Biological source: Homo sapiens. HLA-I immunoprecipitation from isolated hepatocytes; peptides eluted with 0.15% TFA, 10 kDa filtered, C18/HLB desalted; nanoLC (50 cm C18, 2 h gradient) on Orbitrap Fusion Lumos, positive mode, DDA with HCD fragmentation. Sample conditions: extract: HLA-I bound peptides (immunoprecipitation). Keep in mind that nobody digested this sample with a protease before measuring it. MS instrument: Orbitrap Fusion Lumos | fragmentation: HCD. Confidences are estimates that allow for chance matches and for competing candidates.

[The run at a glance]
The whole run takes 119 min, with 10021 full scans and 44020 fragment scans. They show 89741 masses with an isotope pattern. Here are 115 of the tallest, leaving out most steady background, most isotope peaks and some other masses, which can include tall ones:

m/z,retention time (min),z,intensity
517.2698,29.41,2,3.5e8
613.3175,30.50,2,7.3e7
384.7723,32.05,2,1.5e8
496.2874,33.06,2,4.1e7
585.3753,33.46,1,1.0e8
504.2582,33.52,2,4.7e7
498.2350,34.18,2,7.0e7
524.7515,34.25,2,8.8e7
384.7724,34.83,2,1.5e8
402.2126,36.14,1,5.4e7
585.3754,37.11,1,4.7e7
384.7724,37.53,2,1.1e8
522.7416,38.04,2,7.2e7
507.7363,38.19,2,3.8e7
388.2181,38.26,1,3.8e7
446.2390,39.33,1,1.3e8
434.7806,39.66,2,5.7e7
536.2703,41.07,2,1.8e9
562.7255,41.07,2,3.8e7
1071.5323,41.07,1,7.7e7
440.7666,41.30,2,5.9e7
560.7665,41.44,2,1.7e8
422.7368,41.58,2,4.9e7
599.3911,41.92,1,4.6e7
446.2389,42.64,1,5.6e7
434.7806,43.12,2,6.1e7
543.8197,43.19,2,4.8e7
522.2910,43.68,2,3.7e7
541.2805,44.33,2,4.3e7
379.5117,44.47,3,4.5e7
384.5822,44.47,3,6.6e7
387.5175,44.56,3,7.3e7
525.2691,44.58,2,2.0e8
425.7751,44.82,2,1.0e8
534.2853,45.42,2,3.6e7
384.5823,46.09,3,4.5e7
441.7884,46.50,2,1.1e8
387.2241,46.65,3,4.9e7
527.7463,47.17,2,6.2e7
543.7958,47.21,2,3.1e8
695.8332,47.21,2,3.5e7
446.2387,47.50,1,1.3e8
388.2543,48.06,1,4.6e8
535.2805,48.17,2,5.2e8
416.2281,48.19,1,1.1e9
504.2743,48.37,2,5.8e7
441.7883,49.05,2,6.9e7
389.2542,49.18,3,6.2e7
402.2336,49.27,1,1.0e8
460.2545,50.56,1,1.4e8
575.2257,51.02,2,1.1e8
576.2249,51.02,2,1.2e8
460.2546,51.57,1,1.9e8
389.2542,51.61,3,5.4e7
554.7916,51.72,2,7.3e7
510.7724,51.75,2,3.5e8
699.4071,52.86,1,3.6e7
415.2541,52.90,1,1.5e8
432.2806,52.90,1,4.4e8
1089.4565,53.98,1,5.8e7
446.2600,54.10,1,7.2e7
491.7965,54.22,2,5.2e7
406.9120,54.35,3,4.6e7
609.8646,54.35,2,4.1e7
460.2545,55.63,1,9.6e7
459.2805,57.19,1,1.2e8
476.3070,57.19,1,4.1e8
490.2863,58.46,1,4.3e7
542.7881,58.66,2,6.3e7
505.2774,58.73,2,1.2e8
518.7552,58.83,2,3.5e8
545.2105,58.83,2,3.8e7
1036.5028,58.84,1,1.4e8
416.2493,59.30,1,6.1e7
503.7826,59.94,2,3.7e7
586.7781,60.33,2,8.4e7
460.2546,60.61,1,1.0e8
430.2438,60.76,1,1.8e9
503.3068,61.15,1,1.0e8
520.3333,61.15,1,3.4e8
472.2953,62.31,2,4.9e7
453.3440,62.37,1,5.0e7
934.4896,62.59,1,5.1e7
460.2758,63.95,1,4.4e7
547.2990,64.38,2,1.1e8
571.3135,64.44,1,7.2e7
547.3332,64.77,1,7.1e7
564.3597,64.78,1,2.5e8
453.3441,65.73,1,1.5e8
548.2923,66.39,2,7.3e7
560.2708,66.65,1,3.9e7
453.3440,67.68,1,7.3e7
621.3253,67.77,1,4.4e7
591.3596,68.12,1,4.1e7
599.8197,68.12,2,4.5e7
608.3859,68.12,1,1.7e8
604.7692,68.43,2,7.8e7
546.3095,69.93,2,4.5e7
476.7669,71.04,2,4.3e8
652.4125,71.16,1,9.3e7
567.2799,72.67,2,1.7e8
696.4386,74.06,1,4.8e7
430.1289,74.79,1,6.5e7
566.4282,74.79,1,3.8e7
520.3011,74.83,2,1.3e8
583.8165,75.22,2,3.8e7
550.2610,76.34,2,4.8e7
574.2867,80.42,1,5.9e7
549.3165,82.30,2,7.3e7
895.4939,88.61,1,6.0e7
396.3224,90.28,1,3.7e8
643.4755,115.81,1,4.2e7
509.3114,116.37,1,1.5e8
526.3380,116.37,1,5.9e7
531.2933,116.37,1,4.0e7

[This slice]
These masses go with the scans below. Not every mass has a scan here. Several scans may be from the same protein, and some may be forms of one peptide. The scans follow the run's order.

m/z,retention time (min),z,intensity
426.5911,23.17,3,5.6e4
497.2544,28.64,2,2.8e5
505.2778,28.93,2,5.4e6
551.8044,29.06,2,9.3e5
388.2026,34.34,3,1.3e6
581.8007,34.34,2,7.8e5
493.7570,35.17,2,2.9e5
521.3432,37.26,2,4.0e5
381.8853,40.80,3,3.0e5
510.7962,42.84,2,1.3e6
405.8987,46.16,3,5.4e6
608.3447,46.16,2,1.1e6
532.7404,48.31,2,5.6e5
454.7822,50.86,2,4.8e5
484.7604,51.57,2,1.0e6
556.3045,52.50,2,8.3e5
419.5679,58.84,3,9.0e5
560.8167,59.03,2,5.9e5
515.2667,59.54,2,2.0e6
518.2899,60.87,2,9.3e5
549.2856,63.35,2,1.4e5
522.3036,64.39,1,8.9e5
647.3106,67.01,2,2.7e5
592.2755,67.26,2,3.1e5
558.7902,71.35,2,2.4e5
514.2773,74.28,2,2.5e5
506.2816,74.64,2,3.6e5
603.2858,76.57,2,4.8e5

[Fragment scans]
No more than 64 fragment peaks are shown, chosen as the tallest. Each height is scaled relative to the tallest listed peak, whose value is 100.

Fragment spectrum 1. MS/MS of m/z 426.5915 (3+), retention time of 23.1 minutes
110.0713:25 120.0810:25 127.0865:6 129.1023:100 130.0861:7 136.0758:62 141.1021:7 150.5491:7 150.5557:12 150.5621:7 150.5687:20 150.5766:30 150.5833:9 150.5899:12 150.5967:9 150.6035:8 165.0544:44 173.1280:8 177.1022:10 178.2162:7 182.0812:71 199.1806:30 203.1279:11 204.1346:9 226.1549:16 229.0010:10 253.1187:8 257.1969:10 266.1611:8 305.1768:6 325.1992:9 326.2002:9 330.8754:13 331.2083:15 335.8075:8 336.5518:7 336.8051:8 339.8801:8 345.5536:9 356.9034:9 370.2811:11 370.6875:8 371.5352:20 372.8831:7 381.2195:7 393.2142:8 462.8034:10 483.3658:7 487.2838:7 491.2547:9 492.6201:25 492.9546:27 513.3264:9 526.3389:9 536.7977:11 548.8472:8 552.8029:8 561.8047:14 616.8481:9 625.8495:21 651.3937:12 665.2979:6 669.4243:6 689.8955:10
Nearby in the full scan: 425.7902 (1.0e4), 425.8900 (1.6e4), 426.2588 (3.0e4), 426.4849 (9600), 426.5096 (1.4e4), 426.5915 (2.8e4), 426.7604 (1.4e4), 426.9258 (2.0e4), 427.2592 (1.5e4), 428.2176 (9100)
Sequence: KKILQKGQTAY (prob. 99%)
Source protein: Zinc finger MYM-type protein 4 (ZMYM4, Q5VZL5) (or a close relative)
Identified fragments:
129.1023,b2++
136.0758,Y immonium
182.0812,y1
253.1187,y2
257.1969,b2
370.2811,b3
462.8034,b8++
483.3658,b4
513.3264,b9++
548.8472,b10++

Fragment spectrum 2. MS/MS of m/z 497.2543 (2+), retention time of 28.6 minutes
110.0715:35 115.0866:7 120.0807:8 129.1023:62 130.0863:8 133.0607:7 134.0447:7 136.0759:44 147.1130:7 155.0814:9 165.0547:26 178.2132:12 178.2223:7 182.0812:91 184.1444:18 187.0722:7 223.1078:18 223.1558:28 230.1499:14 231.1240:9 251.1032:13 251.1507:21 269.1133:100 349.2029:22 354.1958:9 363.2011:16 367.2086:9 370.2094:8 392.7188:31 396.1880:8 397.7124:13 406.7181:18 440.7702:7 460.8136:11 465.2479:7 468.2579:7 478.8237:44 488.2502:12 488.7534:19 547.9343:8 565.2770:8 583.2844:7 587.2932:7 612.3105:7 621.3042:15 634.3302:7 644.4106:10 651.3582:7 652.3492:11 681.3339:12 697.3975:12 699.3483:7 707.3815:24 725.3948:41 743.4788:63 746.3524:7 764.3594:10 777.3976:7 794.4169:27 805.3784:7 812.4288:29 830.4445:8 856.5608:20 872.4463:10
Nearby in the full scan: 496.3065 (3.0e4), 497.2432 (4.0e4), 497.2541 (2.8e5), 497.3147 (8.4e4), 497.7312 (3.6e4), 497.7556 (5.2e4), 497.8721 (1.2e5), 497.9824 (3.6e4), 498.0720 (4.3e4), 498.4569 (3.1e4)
Sequence: TKHTSGLSY (prob. 99%)
Source protein: E3 ubiquitin-protein ligase RNF19B (RNF19B, Q6ZMZ0)
Identified fragments:
110.0715,H immonium
136.0759,Y immonium
182.0812,y1
230.1499,b2
251.1032,y2-H2O
269.1133,y2
349.2029,b3-H2O
354.1958,b7-H2O++
363.2011,b7++
367.2086,b3
397.7124,b8-H2O++
406.7181,b8++
468.2579,b4
488.2502,p-H2O++
612.3105,b6
697.3975,a7
707.3815,b7-H2O
725.3948,b7
746.3524,y7-H2O
764.3594,y7
794.4169,b8-H2O
812.4288,b8

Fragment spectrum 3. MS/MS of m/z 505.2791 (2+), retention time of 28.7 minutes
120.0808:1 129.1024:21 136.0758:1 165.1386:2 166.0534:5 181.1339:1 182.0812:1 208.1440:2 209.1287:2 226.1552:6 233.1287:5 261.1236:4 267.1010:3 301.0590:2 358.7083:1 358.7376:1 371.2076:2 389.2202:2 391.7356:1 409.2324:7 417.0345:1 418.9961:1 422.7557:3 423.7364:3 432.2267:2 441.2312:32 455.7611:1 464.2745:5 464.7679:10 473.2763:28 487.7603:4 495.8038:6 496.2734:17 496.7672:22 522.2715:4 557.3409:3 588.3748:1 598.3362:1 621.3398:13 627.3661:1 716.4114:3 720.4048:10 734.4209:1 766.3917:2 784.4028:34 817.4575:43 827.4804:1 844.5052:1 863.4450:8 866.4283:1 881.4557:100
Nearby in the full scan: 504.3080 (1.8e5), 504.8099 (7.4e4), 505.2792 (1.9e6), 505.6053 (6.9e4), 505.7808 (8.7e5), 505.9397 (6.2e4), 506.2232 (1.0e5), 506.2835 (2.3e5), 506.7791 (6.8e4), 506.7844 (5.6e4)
Sequence: KPYVRVTM(ox) (prob. 99%)
Source protein: Choline-phosphate cytidylyltransferase A (PCYT1A, P49585)
Identified fragments:
136.0758,Y immonium
166.0534,y1
208.1440,b2-H2O
209.1287,b2-NH3
226.1552,b2
233.1287,PY-CO internal
261.1236,PY internal
267.1010,y2
371.2076,b3-H2O
389.2202,b3
409.2324,y7-CH4SO++
422.7557,b7++
432.2267,y7-H2O++
441.2312,y7++
473.2763,p-CH4SO++
496.2734,p-H2O++
496.7672,p-NH3++
522.2715,y4
557.3409,y5-CH4SO
621.3398,y5
627.3661,b5-NH3
716.4114,PYVRVT internal
720.4048,y6-CH4SO
766.3917,y6-H2O
784.4028,y6
817.4575,y7-CH4SO
827.4804,b7-NH3
844.5052,b7
863.4450,y7-H2O
881.4557,y7

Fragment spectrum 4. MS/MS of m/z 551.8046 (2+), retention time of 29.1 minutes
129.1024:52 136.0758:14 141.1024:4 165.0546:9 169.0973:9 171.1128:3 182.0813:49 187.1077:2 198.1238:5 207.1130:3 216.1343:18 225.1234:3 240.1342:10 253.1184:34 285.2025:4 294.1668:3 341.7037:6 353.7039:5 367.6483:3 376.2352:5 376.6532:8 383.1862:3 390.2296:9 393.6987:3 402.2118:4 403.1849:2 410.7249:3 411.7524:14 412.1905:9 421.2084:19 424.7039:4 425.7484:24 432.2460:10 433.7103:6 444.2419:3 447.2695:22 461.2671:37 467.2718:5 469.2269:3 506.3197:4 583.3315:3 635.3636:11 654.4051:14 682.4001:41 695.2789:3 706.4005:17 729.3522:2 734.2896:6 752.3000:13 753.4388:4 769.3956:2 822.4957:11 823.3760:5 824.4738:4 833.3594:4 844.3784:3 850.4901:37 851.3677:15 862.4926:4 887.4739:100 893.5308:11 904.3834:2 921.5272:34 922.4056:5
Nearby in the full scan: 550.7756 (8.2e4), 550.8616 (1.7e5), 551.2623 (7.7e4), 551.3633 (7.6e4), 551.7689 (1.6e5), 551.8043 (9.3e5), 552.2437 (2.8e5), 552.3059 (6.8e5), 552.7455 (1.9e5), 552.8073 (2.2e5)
Sequence: SKPRNVPAAY (prob. 99%)
Source protein: Cation-dependent mannose-6-phosphate receptor (M6PR, P20645)
Identified fragments:
136.0758,Y immonium
141.1024,PA-CO internal
169.0973,PA internal
182.0813,y1
198.1238,b2-H2O
216.1343,b2
240.1342,PAA internal
253.1184,y2
341.7037,b6++
390.2296,b7++
421.2084,y4
425.7484,b8++
444.2419,y8++
461.2671,b9++
467.2718,PRNV internal
583.3315,b5
635.3636,PRNVPA internal
654.4051,a6
682.4001,b6
822.4957,a8
850.4901,b8
887.4739,y8
893.5308,a9
921.5272,b9

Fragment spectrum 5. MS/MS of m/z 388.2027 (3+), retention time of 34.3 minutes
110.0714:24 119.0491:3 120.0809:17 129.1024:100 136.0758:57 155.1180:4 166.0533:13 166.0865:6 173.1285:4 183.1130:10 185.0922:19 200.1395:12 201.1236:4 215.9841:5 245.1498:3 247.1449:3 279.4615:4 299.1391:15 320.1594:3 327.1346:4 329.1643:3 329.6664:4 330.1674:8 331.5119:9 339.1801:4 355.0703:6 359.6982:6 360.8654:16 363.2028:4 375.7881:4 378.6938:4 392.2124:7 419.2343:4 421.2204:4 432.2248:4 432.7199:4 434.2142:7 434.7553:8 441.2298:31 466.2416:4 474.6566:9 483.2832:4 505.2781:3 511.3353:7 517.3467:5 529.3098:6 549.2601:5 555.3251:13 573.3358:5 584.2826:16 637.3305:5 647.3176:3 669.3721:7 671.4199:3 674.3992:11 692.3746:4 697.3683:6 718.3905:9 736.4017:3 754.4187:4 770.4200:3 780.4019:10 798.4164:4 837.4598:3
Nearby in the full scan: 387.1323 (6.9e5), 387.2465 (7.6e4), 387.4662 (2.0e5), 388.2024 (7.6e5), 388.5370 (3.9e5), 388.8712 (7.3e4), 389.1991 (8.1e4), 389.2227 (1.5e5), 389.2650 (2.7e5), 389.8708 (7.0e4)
Sequence: AKYYTRITM(ox) (prob. 98%)
Source protein: 26S proteasome non-ATPase regulatory subunit 12 (PSMD12, O00232)
Identified fragments:
136.0758,Y immonium
166.0533,y1
183.1130,b2-NH3
200.1395,b2
363.2028,b3
392.2124,b6++
573.3358,y5-CH4SO
637.3305,y5
736.4017,y6-CH4SO

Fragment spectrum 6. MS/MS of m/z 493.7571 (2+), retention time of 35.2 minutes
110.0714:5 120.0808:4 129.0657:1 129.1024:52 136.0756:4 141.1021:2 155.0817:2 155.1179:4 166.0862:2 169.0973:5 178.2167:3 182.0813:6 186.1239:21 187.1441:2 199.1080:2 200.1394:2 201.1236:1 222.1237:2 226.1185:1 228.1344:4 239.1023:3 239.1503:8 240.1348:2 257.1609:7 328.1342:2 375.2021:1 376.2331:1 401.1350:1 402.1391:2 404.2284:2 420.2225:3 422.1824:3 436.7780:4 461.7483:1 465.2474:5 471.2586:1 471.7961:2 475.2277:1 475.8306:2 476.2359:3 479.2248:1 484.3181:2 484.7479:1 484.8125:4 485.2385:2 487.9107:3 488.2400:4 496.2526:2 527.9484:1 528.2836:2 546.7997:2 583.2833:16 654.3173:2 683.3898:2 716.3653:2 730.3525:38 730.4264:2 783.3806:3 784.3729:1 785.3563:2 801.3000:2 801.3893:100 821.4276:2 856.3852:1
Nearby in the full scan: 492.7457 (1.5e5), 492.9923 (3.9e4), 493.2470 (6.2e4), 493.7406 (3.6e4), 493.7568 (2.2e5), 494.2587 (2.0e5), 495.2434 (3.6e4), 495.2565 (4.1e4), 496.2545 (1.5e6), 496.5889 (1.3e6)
Sequence: GKAFSRSSF (prob. 75%); alternatively GKAFSYRSA (prob. 25%)
Source protein: Zinc finger protein 44 (ZNF44, P15621) (or a close relative), if the peptide is right
Identified fragments for the leading candidate:
120.0808,F immonium
166.0862,y1
169.0973,b2-NH3
186.1239,b2
200.1394,KA internal
239.1503,b3-H2O
240.1348,b3-NH3
257.1609,b3
376.2331,a4
404.2284,b4
465.2474,y8++
479.2248,y4-NH3
484.7479,p-H2O++
485.2385,p-NH3++
496.2526,y4
583.2833,y5
730.3525,y6
783.3806,y7-H2O
801.3893,y7
821.4276,b8

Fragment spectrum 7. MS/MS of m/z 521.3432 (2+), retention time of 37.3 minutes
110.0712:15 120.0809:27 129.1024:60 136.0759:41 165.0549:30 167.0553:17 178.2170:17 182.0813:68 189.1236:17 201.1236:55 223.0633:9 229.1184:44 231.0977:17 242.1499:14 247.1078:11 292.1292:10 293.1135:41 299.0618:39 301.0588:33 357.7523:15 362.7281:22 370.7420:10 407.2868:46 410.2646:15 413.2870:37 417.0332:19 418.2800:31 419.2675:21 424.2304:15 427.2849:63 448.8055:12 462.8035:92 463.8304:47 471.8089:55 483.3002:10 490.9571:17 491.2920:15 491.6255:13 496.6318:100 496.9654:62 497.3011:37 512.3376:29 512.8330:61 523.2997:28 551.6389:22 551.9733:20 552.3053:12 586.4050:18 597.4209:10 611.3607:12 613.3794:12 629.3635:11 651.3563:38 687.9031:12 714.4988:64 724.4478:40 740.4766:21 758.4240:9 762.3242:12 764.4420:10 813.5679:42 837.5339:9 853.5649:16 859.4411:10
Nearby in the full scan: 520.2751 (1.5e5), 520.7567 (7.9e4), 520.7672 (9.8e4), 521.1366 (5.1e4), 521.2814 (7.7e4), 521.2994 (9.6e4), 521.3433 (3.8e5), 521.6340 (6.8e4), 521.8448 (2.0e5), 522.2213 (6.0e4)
Sequence: DLVKRKIAV (prob. 99%)
Source protein: Centlein (CNTLN, Q9NXG0)
Identified fragments:
189.1236,y2
201.1236,a2
229.1184,b2
357.7523,y6++
370.7420,b6++
407.2868,y7++
418.2800,b7-H2O++
427.2849,b7++
462.8035,b8++
463.8304,y8++
512.3376,p-H2O++
512.8330,p-NH3++
586.4050,y5
714.4988,y6
740.4766,b6
813.5679,y7
853.5649,b7

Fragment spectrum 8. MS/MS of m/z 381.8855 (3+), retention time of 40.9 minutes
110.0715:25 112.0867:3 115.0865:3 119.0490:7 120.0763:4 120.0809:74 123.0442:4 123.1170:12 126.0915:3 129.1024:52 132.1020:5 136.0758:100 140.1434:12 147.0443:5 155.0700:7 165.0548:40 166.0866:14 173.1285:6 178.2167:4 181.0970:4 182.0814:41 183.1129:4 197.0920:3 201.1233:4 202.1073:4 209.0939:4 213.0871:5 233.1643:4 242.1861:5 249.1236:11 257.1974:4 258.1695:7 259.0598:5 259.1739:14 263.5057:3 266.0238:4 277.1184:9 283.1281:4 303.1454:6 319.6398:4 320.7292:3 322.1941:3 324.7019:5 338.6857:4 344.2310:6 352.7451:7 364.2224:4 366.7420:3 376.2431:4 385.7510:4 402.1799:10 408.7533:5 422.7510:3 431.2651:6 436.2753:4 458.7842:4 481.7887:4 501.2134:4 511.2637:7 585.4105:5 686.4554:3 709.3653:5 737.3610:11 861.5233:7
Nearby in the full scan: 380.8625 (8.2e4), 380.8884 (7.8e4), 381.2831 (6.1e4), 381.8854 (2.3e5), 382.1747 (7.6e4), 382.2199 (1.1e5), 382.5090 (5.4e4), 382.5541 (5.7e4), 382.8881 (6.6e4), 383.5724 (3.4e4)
Sequence: KKKSIFETY (prob. 99%)
Source protein: DIS3-like exonuclease 2 (DIS3L2, Q8IYB7)
Identified fragments:
120.0809,F immonium
129.1024,b2++
136.0758,Y immonium
173.1285,SI-CO internal
182.0814,y1
183.1129,SI-H2O internal
201.1233,SI internal
249.1236,FE-CO internal
257.1974,b2
277.1184,FE internal
283.1281,y2
344.2310,KKS internal
366.7420,b6++
422.7510,b7-NH3++
431.2651,b7++
481.7887,b8++
585.4105,b5
861.5233,b7

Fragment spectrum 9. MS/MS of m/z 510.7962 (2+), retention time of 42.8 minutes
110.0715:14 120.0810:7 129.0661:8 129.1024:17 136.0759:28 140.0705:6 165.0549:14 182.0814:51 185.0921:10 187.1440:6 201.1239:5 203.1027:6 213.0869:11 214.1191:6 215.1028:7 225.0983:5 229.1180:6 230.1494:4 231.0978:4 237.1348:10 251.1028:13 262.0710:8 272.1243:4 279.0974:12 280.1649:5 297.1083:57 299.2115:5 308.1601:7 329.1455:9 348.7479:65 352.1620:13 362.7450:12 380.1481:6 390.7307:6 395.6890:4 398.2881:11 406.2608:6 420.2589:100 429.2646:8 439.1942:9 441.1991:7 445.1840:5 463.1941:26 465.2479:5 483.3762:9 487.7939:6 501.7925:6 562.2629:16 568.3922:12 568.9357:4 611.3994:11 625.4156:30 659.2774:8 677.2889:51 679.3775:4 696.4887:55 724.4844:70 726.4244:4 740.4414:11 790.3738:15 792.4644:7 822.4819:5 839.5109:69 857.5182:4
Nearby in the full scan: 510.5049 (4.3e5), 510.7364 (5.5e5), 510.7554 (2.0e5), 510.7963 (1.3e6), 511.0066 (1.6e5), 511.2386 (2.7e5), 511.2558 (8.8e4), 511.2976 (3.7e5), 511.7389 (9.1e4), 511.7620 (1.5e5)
Sequence: RKIIGGVDY (prob. 99%)
Source protein: Mediator of RNA polymerase II transcription subunit 23 (MED23, Q9ULK4)
Identified fragments:
136.0759,Y immonium
182.0814,y1
214.1191,GGV internal
215.1028,VD internal
272.1243,GVD internal
279.0974,y2-H2O
297.1083,y2
329.1455,GGVD internal
362.7450,b7++
398.2881,b3
420.2589,b8++
501.7925,p-H2O++
568.3922,b5
625.4156,b6
696.4887,a7
724.4844,b7
822.4819,b8-NH3
839.5109,b8
Apparently also in the isolation window: ETIDVHSGY (2+), giving b2 231.0978, y4 463.1941, y5 562.2629, y6 677.2889, y7 790.3738

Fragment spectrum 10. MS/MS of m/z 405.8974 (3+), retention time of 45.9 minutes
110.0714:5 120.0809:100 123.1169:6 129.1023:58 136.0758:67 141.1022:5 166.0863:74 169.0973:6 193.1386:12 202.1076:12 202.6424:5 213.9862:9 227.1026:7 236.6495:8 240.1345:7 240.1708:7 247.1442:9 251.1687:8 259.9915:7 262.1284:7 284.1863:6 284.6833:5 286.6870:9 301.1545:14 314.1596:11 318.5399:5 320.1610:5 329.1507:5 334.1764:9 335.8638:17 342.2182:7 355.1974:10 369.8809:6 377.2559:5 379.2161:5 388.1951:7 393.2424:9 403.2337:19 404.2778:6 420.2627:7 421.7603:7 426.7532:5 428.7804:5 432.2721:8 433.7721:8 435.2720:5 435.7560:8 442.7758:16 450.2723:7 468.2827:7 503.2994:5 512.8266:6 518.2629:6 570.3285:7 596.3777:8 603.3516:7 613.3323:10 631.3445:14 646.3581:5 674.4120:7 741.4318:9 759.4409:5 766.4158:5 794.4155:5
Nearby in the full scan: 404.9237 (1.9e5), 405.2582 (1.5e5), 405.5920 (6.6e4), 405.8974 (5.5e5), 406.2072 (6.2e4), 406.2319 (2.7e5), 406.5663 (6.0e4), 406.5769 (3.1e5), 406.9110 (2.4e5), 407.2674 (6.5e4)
Sequence: KKYPEKLYF (prob. 99%)
Source protein: Mediator of RNA polymerase II transcription subunit 23 (MED23, Q9ULK4)
Identified fragments:
120.0809,F immonium
129.1023,b2++
136.0758,Y immonium
166.0863,y1
227.1026,PE internal
240.1708,b2-NH3
329.1507,y2
355.1974,PEK internal
379.2161,b6-NH3++
403.2337,b3-NH3
420.2627,b3
435.2720,b7-H2O++
435.7560,b7-NH3++
468.2827,PEKL internal
518.2629,KYPE internal
570.3285,y4
631.3445,PEKLY internal
646.3581,b5

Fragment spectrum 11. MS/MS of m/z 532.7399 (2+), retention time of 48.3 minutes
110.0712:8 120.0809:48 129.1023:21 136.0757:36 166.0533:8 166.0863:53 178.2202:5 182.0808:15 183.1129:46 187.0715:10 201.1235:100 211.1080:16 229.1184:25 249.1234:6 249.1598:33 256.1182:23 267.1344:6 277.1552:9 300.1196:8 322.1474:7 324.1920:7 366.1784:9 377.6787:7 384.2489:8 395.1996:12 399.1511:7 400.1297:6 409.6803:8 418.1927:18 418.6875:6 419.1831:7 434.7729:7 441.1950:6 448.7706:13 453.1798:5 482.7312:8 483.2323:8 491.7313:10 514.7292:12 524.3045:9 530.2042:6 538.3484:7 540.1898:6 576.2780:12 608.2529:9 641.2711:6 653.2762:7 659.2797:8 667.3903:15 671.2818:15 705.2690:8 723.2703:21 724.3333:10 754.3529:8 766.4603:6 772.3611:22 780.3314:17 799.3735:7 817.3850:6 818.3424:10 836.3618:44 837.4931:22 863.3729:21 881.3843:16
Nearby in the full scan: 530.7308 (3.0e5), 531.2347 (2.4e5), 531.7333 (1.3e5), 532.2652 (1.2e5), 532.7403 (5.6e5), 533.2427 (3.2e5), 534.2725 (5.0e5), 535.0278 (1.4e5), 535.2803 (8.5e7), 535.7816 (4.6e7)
Sequence: EVLDHM(ox)GTF (prob. 99%)
Source protein: Origin recognition complex subunit 2 (ORC2, Q13416)
Identified fragments:
110.0712,H immonium
120.0809,F immonium
166.0863,y1
201.1235,a2
211.1080,b2-H2O
229.1184,b2
249.1234,y2-H2O
267.1344,y2
324.1920,b3-H2O
366.1784,LDH internal
400.1297,DHM(ox) internal
409.6803,y7-H2O++
418.6875,y7++
441.1950,b8-H2O++
453.1798,y4-H2O
576.2780,b5-H2O
608.2529,y5
659.2797,y6-CH4SO
705.2690,y6-H2O
772.3611,y7-CH4SO
780.3314,b7-H2O
836.3618,y7
881.3843,b8-H2O

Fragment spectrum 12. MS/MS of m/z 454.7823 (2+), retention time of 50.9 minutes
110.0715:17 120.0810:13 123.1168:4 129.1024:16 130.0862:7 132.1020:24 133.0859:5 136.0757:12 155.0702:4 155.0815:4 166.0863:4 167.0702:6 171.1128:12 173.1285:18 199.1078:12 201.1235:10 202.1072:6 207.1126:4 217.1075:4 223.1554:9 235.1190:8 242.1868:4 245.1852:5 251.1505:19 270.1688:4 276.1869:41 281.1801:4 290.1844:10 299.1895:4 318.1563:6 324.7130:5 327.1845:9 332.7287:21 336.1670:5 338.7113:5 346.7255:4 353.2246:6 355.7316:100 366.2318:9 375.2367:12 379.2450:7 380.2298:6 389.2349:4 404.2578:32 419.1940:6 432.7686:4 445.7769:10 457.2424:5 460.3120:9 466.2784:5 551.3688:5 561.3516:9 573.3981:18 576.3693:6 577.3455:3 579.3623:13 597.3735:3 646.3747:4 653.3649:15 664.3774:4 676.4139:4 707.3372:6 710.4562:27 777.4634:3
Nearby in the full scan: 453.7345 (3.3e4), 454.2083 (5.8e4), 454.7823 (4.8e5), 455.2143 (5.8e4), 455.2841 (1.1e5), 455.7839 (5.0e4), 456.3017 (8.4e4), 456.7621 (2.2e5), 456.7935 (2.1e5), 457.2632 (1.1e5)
Sequence: TPHLKSLL (prob. 99%)
Source protein: Biorientation of chromosomes in cell division protein 1-like 1 (BOD1L1, Q8NFC6)
Identified fragments:
110.0715,H immonium
132.1020,y1
171.1128,a2
173.1285,SL-CO internal
199.1078,b2
201.1235,SL internal
223.1554,HL-CO internal
235.1190,PH internal
242.1868,LK internal
245.1852,y2
251.1505,HL internal
318.1563,b3-H2O
336.1670,b3
346.7255,y6-H2O++
355.7316,y6++
379.2450,HLK internal
380.2298,b7-H2O++
389.2349,b7++
404.2578,y7++
445.7769,p-H2O++
460.3120,y4
466.2784,HLKS internal
573.3981,y5
577.3455,b5
664.3774,b6
676.4139,PHLKSL internal
710.4562,y6
777.4634,b7

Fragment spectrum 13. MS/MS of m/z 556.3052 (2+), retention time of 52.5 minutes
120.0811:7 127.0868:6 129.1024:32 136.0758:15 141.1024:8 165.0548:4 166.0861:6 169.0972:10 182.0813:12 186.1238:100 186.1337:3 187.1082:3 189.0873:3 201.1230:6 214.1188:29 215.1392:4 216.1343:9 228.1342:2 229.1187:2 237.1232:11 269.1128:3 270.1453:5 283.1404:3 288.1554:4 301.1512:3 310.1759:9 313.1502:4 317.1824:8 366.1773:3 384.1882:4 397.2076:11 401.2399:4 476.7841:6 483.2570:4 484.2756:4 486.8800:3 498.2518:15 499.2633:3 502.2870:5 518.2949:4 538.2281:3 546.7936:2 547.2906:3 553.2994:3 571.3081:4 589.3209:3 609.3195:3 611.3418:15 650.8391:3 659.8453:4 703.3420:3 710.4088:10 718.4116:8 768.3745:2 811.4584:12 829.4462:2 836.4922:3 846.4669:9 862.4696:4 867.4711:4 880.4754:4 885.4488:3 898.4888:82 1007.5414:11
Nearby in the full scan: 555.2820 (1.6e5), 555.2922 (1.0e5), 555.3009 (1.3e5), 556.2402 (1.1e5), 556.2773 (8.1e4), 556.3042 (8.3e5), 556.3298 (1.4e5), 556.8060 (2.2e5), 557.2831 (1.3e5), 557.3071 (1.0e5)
Sequence: NVSTVLTSKY (prob. 99%)
Source protein: Hemoglobin subunit alpha (HBA, P01966, Bos taurus) (or a close relative), a common contaminant
Identified fragments:
136.0758,Y immonium
169.0972,VS-H2O internal
182.0813,y1
186.1238,a2
187.1082,VS internal
189.0873,ST internal
201.1230,TV internal
214.1188,b2
215.1392,LT internal
216.1343,SK internal
270.1453,VST-H2O internal
283.1404,b3-H2O
288.1554,VST internal
301.1512,b3
310.1759,y2
317.1824,TSK internal
384.1882,b4-H2O
397.2076,y3
401.2399,STVL internal
483.2570,b5-H2O
498.2518,y4
611.3418,y5
710.4088,y6
811.4584,y7
880.4754,y8-H2O
898.4888,y8

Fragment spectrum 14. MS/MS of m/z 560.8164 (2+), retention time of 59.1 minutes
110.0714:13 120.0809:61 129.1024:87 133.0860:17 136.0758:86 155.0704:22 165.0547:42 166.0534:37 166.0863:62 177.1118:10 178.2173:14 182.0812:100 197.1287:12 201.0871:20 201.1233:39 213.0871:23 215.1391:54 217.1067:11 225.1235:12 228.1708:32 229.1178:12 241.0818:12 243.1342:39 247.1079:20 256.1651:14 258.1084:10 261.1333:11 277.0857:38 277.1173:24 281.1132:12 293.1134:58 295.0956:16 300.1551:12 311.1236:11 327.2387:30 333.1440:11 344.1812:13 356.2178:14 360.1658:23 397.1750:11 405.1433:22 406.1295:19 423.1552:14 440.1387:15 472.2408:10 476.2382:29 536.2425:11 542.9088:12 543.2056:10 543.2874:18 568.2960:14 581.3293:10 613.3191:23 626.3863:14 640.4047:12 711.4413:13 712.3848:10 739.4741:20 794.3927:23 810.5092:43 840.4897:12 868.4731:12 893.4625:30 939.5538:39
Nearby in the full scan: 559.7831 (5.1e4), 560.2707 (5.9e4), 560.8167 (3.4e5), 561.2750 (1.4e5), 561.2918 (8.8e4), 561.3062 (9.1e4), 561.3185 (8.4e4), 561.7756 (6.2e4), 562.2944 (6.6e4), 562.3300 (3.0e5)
Sequence: VKVPTTLAEY (prob. 99%)
Source protein: Ubiquitin-conjugating enzyme E2 R1 (CDC34, P49427) (or a close relative)
Identified fragments:
136.0758,Y immonium
182.0812,y1
228.1708,b2
293.1134,y2-H2O
300.1551,PTT internal
311.1236,y2
327.2387,b3
613.3191,PTTLAE internal
626.3863,b6
739.4741,b7
794.3927,y7
810.5092,b8
893.4625,y8
939.5538,b9

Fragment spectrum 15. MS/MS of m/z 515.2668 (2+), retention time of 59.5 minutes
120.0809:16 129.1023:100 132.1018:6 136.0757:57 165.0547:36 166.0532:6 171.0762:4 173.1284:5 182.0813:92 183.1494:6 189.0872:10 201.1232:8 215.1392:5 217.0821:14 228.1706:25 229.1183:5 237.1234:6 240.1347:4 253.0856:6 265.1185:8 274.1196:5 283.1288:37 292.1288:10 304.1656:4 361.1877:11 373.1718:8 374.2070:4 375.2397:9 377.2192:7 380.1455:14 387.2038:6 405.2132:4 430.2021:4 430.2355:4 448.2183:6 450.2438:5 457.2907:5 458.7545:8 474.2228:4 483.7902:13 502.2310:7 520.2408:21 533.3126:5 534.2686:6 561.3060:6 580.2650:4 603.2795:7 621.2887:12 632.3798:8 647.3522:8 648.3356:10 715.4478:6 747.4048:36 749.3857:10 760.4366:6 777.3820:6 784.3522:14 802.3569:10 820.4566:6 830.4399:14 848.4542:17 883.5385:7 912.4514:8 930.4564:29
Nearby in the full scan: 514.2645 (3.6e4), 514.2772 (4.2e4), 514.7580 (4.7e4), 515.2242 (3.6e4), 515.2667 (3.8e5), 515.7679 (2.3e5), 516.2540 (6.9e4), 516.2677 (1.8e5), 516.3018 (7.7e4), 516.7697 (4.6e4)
Sequence: VKFGSLDTY (prob. 99%)
Source protein: Tyrosine-protein kinase JAK2 (JAK2, O60674)
Identified fragments:
120.0809,F immonium
136.0757,Y immonium
173.1284,SL-CO internal
182.0813,y1
189.0872,DT-CO internal
201.1232,SL internal
217.0821,DT internal
228.1706,b2
229.1183,LD internal
265.1185,y2-H2O
274.1196,FGS-H2O internal
283.1288,y2
292.1288,FGS internal
373.1718,GSLD internal
374.2070,b7++
375.2397,b3
380.1455,y3-H2O
405.2132,FGSL internal
580.2650,y5-H2O
632.3798,b6
747.4048,b7
784.3522,y7-H2O
802.3569,y7
820.4566,a8
830.4399,b8-H2O
848.4542,b8
912.4514,y8-H2O
930.4564,y8

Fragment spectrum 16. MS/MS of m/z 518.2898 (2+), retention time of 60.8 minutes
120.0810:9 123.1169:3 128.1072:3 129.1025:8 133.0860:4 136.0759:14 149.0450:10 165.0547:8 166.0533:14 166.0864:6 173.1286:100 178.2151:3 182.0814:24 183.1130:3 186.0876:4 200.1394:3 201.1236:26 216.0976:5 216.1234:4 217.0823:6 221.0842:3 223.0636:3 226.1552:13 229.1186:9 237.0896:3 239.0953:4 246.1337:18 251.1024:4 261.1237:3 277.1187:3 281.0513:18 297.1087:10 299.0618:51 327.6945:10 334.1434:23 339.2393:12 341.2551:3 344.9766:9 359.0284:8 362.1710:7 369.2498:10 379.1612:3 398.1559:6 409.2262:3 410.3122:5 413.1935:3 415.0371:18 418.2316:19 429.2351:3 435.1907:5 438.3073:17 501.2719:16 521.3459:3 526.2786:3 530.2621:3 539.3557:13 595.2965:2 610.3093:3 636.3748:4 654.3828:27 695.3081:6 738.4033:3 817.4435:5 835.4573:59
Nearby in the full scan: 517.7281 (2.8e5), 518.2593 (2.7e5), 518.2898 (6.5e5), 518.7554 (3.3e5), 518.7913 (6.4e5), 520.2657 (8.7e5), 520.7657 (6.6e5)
Sequence: SIPKLVTDY (prob. 99%)
Source protein: All-trans-retinol dehydrogenase [NAD(+)] ADH4 (ADH4, P08319)
Identified fragments:
136.0759,Y immonium
173.1286,a2
182.0814,y1
183.1130,b2-H2O
201.1236,b2
217.0823,TD internal
226.1552,PK internal
297.1087,y2
339.2393,IPK internal
341.2551,KLV internal
398.1559,y3
409.2262,y7-H2O++
418.2316,y7++
429.2351,LVTD internal
438.3073,PKLV internal
521.3459,b5-H2O
539.3557,b5
610.3093,y5
654.3828,PKLVTD internal
738.4033,y6
817.4435,y7-H2O
835.4573,y7

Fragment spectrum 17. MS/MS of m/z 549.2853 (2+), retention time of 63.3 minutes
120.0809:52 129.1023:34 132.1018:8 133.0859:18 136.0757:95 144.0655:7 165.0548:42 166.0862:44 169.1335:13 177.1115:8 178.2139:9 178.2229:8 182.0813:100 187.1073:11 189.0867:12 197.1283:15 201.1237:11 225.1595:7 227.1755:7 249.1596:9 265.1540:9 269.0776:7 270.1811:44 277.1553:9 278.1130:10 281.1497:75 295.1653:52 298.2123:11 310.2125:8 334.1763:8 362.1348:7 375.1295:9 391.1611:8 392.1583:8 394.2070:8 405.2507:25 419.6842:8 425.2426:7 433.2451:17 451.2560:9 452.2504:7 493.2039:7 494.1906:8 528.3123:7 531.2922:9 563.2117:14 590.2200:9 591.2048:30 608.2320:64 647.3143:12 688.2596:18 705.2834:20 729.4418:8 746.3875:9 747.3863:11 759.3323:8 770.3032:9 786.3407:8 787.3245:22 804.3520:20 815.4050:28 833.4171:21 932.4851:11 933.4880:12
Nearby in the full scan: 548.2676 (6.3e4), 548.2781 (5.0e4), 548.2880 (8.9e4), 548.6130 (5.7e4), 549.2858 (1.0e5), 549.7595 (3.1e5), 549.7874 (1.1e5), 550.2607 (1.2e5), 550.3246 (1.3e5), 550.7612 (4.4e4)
Sequence: KQFDQVSVF (prob. 99%)
Source protein: Zinc finger MYM-type protein 4 (ZMYM4, Q5VZL5)
Identified fragments:
120.0809,F immonium
166.0862,y1
265.1540,y2
334.1763,y3-H2O
433.2451,y4-H2O
451.2560,y4
647.3143,b5
746.3875,b6
815.4050,b7-H2O
833.4171,b7
932.4851,b8
933.4880,b8 isotope

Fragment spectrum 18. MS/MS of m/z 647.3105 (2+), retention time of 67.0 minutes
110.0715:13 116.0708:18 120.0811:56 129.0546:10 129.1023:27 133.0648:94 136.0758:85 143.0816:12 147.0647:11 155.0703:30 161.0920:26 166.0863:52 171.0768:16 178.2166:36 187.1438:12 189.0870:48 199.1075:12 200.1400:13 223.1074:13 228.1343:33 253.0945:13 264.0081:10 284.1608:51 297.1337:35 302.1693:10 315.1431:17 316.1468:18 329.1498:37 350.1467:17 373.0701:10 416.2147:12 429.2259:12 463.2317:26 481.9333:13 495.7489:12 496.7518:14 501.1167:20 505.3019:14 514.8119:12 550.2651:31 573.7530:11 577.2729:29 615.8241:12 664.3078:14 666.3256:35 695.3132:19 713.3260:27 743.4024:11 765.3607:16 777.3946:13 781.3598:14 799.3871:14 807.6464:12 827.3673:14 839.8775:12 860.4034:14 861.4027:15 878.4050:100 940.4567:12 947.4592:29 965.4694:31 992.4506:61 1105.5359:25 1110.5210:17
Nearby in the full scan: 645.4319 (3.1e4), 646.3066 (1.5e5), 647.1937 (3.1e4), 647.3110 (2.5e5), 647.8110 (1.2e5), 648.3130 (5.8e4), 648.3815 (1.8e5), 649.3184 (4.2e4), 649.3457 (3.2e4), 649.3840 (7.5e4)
Sequence: STINPDHLSYF (prob. 99%)
Source protein: NEDD4-like E3 ubiquitin-protein ligase WWP1 (WWP1, Q9H0M0)
Identified fragments:
110.0715,H immonium
120.0811,F immonium
136.0758,Y immonium
161.0920,a2
166.0863,y1
171.0768,b2-H2O
189.0870,b2
200.1400,IN-CO internal
228.1343,IN internal
253.0945,DH internal
284.1608,b3-H2O
302.1693,b3
329.1498,y2
350.1467,PDH internal
416.2147,b4
463.2317,PDHL internal
550.2651,PDHLS internal
666.3256,y5
713.3260,PDHLSY internal
765.3607,b7
781.3598,y6
861.4027,b8-NH3
878.4050,y7
947.4592,b9-H2O
965.4694,b9
992.4506,y8
1105.5359,y9
1110.5210,b10-H2O

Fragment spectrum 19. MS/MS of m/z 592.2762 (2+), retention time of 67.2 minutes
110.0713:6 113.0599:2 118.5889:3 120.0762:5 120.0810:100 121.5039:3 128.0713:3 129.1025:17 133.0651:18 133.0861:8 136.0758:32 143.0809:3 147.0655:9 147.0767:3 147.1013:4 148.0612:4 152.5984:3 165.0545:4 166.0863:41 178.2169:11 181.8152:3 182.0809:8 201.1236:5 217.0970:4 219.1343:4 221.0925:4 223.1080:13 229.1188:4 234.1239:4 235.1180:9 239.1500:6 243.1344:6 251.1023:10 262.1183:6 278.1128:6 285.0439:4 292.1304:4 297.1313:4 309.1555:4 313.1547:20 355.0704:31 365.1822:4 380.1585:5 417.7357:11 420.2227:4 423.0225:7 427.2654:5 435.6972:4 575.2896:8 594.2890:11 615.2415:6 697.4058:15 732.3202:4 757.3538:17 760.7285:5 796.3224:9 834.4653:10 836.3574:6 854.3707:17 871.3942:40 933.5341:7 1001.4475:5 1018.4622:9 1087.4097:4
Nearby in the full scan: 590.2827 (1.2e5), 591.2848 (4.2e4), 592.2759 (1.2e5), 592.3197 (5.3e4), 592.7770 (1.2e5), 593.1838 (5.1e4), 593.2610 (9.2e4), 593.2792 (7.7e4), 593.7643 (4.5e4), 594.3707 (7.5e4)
Sequence: KQYSSYNFF (prob. 99%)
Source protein: 6-phosphofructo-2-kinase/fructose-2,6-bisphosphatase 3 (PFKFB3, Q16875)
Identified fragments:
120.0810,F immonium
136.0758,Y immonium
166.0863,y1
223.1080,YS-CO internal
234.1239,NF-CO internal
239.1500,b2-H2O
251.1023,YS internal
262.1183,NF internal
278.1128,YN internal
292.1304,QY internal
313.1547,y2
420.2227,b3
594.2890,b5
757.3538,b6
854.3707,b7-NH3
871.3942,b7
1018.4622,b8

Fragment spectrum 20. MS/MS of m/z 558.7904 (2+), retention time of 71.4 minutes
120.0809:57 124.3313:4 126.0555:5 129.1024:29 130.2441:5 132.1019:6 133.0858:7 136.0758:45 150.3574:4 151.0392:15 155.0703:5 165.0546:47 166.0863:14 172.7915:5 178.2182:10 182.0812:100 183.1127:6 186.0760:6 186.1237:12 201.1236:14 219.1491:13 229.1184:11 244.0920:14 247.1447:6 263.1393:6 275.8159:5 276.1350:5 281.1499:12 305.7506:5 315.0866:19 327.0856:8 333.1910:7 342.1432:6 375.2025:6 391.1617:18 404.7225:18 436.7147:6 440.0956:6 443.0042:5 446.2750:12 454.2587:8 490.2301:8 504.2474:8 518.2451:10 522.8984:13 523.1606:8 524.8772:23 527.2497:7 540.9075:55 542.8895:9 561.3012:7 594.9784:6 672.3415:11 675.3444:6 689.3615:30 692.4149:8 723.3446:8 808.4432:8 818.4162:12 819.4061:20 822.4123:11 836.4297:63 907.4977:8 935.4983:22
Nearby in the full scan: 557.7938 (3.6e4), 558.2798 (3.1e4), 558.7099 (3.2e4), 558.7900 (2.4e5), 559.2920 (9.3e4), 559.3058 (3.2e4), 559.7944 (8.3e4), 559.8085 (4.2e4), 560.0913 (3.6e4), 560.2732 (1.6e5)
Sequence: GKFIDQFVY (prob. 99%)
Source protein: Histone-lysine N-methyltransferase NSD3 (NSD3, Q9BZ95)
Identified fragments:
120.0809,F immonium
136.0758,Y immonium
182.0812,y1
186.1237,b2
201.1236,ID-CO internal
219.1491,FV-CO internal
229.1184,ID internal
244.0920,DQ internal
247.1447,FV internal
263.1393,y2-H2O
276.1350,QF internal
281.1499,y2
333.1910,b3
375.2025,QFV internal
391.1617,DQF internal
446.2750,b4
490.2301,DQFV internal
504.2474,FIDQ internal
561.3012,b5
672.3415,b6-NH3
689.3615,b6
818.4162,b7-H2O
819.4061,b7-NH3
836.4297,b7
907.4977,a8
935.4983,b8

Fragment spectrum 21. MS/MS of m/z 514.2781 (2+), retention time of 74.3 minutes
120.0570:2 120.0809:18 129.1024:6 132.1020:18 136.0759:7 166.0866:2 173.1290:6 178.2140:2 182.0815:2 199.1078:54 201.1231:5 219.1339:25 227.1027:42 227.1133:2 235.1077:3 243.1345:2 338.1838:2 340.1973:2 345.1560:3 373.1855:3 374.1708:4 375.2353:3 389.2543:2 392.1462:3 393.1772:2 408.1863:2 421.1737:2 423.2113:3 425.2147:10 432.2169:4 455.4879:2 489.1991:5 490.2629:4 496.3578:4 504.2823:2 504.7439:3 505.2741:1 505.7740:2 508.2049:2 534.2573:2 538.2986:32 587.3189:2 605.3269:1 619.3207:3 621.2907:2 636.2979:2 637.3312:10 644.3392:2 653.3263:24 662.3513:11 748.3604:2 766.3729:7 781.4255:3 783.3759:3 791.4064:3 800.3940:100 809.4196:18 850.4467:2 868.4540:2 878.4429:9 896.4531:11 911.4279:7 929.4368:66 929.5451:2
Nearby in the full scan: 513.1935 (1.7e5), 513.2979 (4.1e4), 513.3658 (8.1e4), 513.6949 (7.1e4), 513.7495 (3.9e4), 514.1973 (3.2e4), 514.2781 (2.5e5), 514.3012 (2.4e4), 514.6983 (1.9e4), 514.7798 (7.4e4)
Sequence: KFIDTGFSL (prob. 98%)
Source protein: NEDD4-like E3 ubiquitin-protein ligase WWP1 (WWP1, Q9H0M0) (or a close relative)
Identified fragments:
120.0809,F immonium
132.1020,y1
201.1231,y2-H2O
219.1339,y2
389.2543,b3
393.1772,TGFS internal
421.1737,DTGF internal
504.2823,b4
505.2741,p-H2O++
587.3189,b5-H2O
605.3269,b5
621.2907,y6-H2O
644.3392,b6-H2O
662.3513,b6
781.4255,a7
791.4064,b7-H2O
809.4196,b7
868.4540,a8
878.4429,b8-H2O
896.4531,b8

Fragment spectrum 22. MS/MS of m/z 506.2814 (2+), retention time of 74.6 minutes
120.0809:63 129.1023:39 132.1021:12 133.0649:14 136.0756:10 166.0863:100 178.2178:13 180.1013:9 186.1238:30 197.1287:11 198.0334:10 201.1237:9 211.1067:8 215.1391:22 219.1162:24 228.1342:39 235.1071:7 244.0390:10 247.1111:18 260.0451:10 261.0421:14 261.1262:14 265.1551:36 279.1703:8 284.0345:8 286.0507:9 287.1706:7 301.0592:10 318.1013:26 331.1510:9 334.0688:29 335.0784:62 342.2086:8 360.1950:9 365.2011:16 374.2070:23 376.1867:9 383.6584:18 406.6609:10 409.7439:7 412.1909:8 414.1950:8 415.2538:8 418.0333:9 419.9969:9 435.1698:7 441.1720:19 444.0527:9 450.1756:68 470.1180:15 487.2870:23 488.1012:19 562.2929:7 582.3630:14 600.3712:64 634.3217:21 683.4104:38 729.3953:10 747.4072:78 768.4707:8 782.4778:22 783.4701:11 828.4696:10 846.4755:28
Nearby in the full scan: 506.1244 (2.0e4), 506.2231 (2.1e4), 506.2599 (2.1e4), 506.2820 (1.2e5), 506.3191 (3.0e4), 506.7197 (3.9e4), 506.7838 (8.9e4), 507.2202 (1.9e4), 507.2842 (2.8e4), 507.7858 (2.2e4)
Sequence: GKTSLLM(ox)VF (prob. 99%)
Source protein: Rho-related GTP-binding protein RhoD (RHOD, O00212)
Identified fragments:
120.0809,F immonium
166.0863,y1
186.1238,b2
265.1551,y2
287.1706,b3
360.1950,LM(ox)V internal
365.2011,b7-H2O++
374.2070,b4
412.1909,y3
415.2538,TSLL internal
487.2870,b5
582.3630,b6-H2O
600.3712,b6
683.4104,b7-CH4SO
729.3953,b7-H2O
747.4072,b7
782.4778,b8-CH4SO
828.4696,b8-H2O
846.4755,b8

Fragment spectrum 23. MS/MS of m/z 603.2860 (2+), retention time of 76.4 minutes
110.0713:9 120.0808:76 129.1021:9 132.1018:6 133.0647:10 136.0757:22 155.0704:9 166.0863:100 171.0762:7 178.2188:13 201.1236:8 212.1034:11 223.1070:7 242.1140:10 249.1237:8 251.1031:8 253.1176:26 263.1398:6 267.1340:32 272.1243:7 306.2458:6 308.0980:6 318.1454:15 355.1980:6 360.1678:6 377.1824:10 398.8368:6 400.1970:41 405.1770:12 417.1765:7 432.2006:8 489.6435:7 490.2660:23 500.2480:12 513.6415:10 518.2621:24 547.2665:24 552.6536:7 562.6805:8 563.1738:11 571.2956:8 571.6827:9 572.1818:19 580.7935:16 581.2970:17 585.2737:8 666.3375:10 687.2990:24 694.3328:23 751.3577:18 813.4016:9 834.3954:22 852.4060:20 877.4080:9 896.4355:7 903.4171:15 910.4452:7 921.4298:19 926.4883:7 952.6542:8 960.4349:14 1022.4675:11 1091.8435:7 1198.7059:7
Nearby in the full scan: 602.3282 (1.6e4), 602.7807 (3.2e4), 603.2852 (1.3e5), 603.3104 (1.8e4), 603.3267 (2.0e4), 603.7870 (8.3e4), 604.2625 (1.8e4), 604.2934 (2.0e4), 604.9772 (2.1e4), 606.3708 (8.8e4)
Sequence: VYHFFGTSTF (prob. 99%)
Source protein: All-trans-retinol dehydrogenase [NAD(+)] ADH4 (ADH4, P08319)
Identified fragments:
110.0713,H immonium
120.0808,F immonium
136.0757,Y immonium
166.0863,y1
249.1237,y2-H2O
263.1398,b2
267.1340,y2
400.1970,b3
432.2006,HFF internal
547.2665,b4
666.3375,a5
694.3328,b5
751.3577,b6
834.3954,b7-H2O
852.4060,b7
921.4298,b8-H2O
1022.4675,b9-H2O

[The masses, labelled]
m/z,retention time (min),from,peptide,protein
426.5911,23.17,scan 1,KKILQKGQTAY,ZMYM4 (or a close relative)
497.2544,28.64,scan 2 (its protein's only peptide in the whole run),TKHTSGLSY,RNF19B (rests on one peptide)
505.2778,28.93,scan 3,KPYVRVTM(ox),PCYT1A
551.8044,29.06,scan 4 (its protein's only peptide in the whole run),SKPRNVPAAY,M6PR (rests on one peptide)
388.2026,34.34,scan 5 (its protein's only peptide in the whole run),AKYYTRITM(ox),PSMD12 (rests on one peptide)
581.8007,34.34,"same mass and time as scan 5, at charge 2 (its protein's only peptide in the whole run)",AKYYTRITM(ox),PSMD12 (rests on one peptide)
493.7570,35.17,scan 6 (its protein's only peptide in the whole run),GKAFSRSSF (uncertain),"ZNF44 (or a close relative), if the peptide is right (rests on one peptide)"
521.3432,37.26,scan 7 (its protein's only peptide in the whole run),DLVKRKIAV,CNTLN (rests on one peptide)
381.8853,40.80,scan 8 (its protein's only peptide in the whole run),KKKSIFETY,DIS3L2 (rests on one peptide)
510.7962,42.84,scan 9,RKIIGGVDY,MED23
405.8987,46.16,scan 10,KKYPEKLYF,MED23
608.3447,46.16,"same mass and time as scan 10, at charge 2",KKYPEKLYF,MED23
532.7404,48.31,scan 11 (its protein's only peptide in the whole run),EVLDHM(ox)GTF,ORC2 (rests on one peptide)
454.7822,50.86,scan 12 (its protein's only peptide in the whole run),TPHLKSLL,BOD1L1 (rests on one peptide)
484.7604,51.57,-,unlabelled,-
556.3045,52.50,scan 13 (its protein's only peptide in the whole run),NVSTVLTSKY,"HBA of Bos taurus (or a close relative), a contaminant (rests on one peptide)"
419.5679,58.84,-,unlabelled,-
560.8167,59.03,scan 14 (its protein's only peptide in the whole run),VKVPTTLAEY,CDC34 (or a close relative) (rests on one peptide)
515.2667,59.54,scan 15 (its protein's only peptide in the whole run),VKFGSLDTY,JAK2 (rests on one peptide)
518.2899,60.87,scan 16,SIPKLVTDY,ADH4
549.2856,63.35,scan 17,KQFDQVSVF,ZMYM4
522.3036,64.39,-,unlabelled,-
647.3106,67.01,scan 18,STINPDHLSYF,WWP1
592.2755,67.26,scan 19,KQYSSYNFF,PFKFB3
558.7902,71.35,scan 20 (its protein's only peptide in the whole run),GKFIDQFVY,NSD3 (rests on one peptide)
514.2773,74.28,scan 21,KFIDTGFSL,WWP1 (or a close relative)
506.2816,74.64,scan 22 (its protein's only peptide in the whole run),GKTSLLM(ox)VF,RHOD (rests on one peptide)
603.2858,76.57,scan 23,VYHFFGTSTF,ADH4

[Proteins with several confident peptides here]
- Scans 1 and 17: 2 peptides of Zinc finger MYM-type protein 4 (ZMYM4, Q5VZL5). These scans cover residues 140-148 and 345-355 of its 1548 residues. 1 of the peptides could also come from a close relative.
- Scans 9 and 10: 2 peptides of Mediator of RNA polymerase II transcription subunit 23 (MED23, Q9ULK4). These scans cover residues 123-131 and 926-934 of its 1368 residues.
- Scans 16 and 23: 2 peptides of All-trans-retinol dehydrogenase [NAD(+)] ADH4 (ADH4, P08319). These scans cover residues 143-152 and 333-341 of its 380 residues.
- Scans 18 and 21: 2 peptides of NEDD4-like E3 ubiquitin-protein ligase WWP1 (WWP1, Q9H0M0). These scans cover residues 647-657 and 672-680 of its 922 residues. 1 of the peptides could also come from a close relative.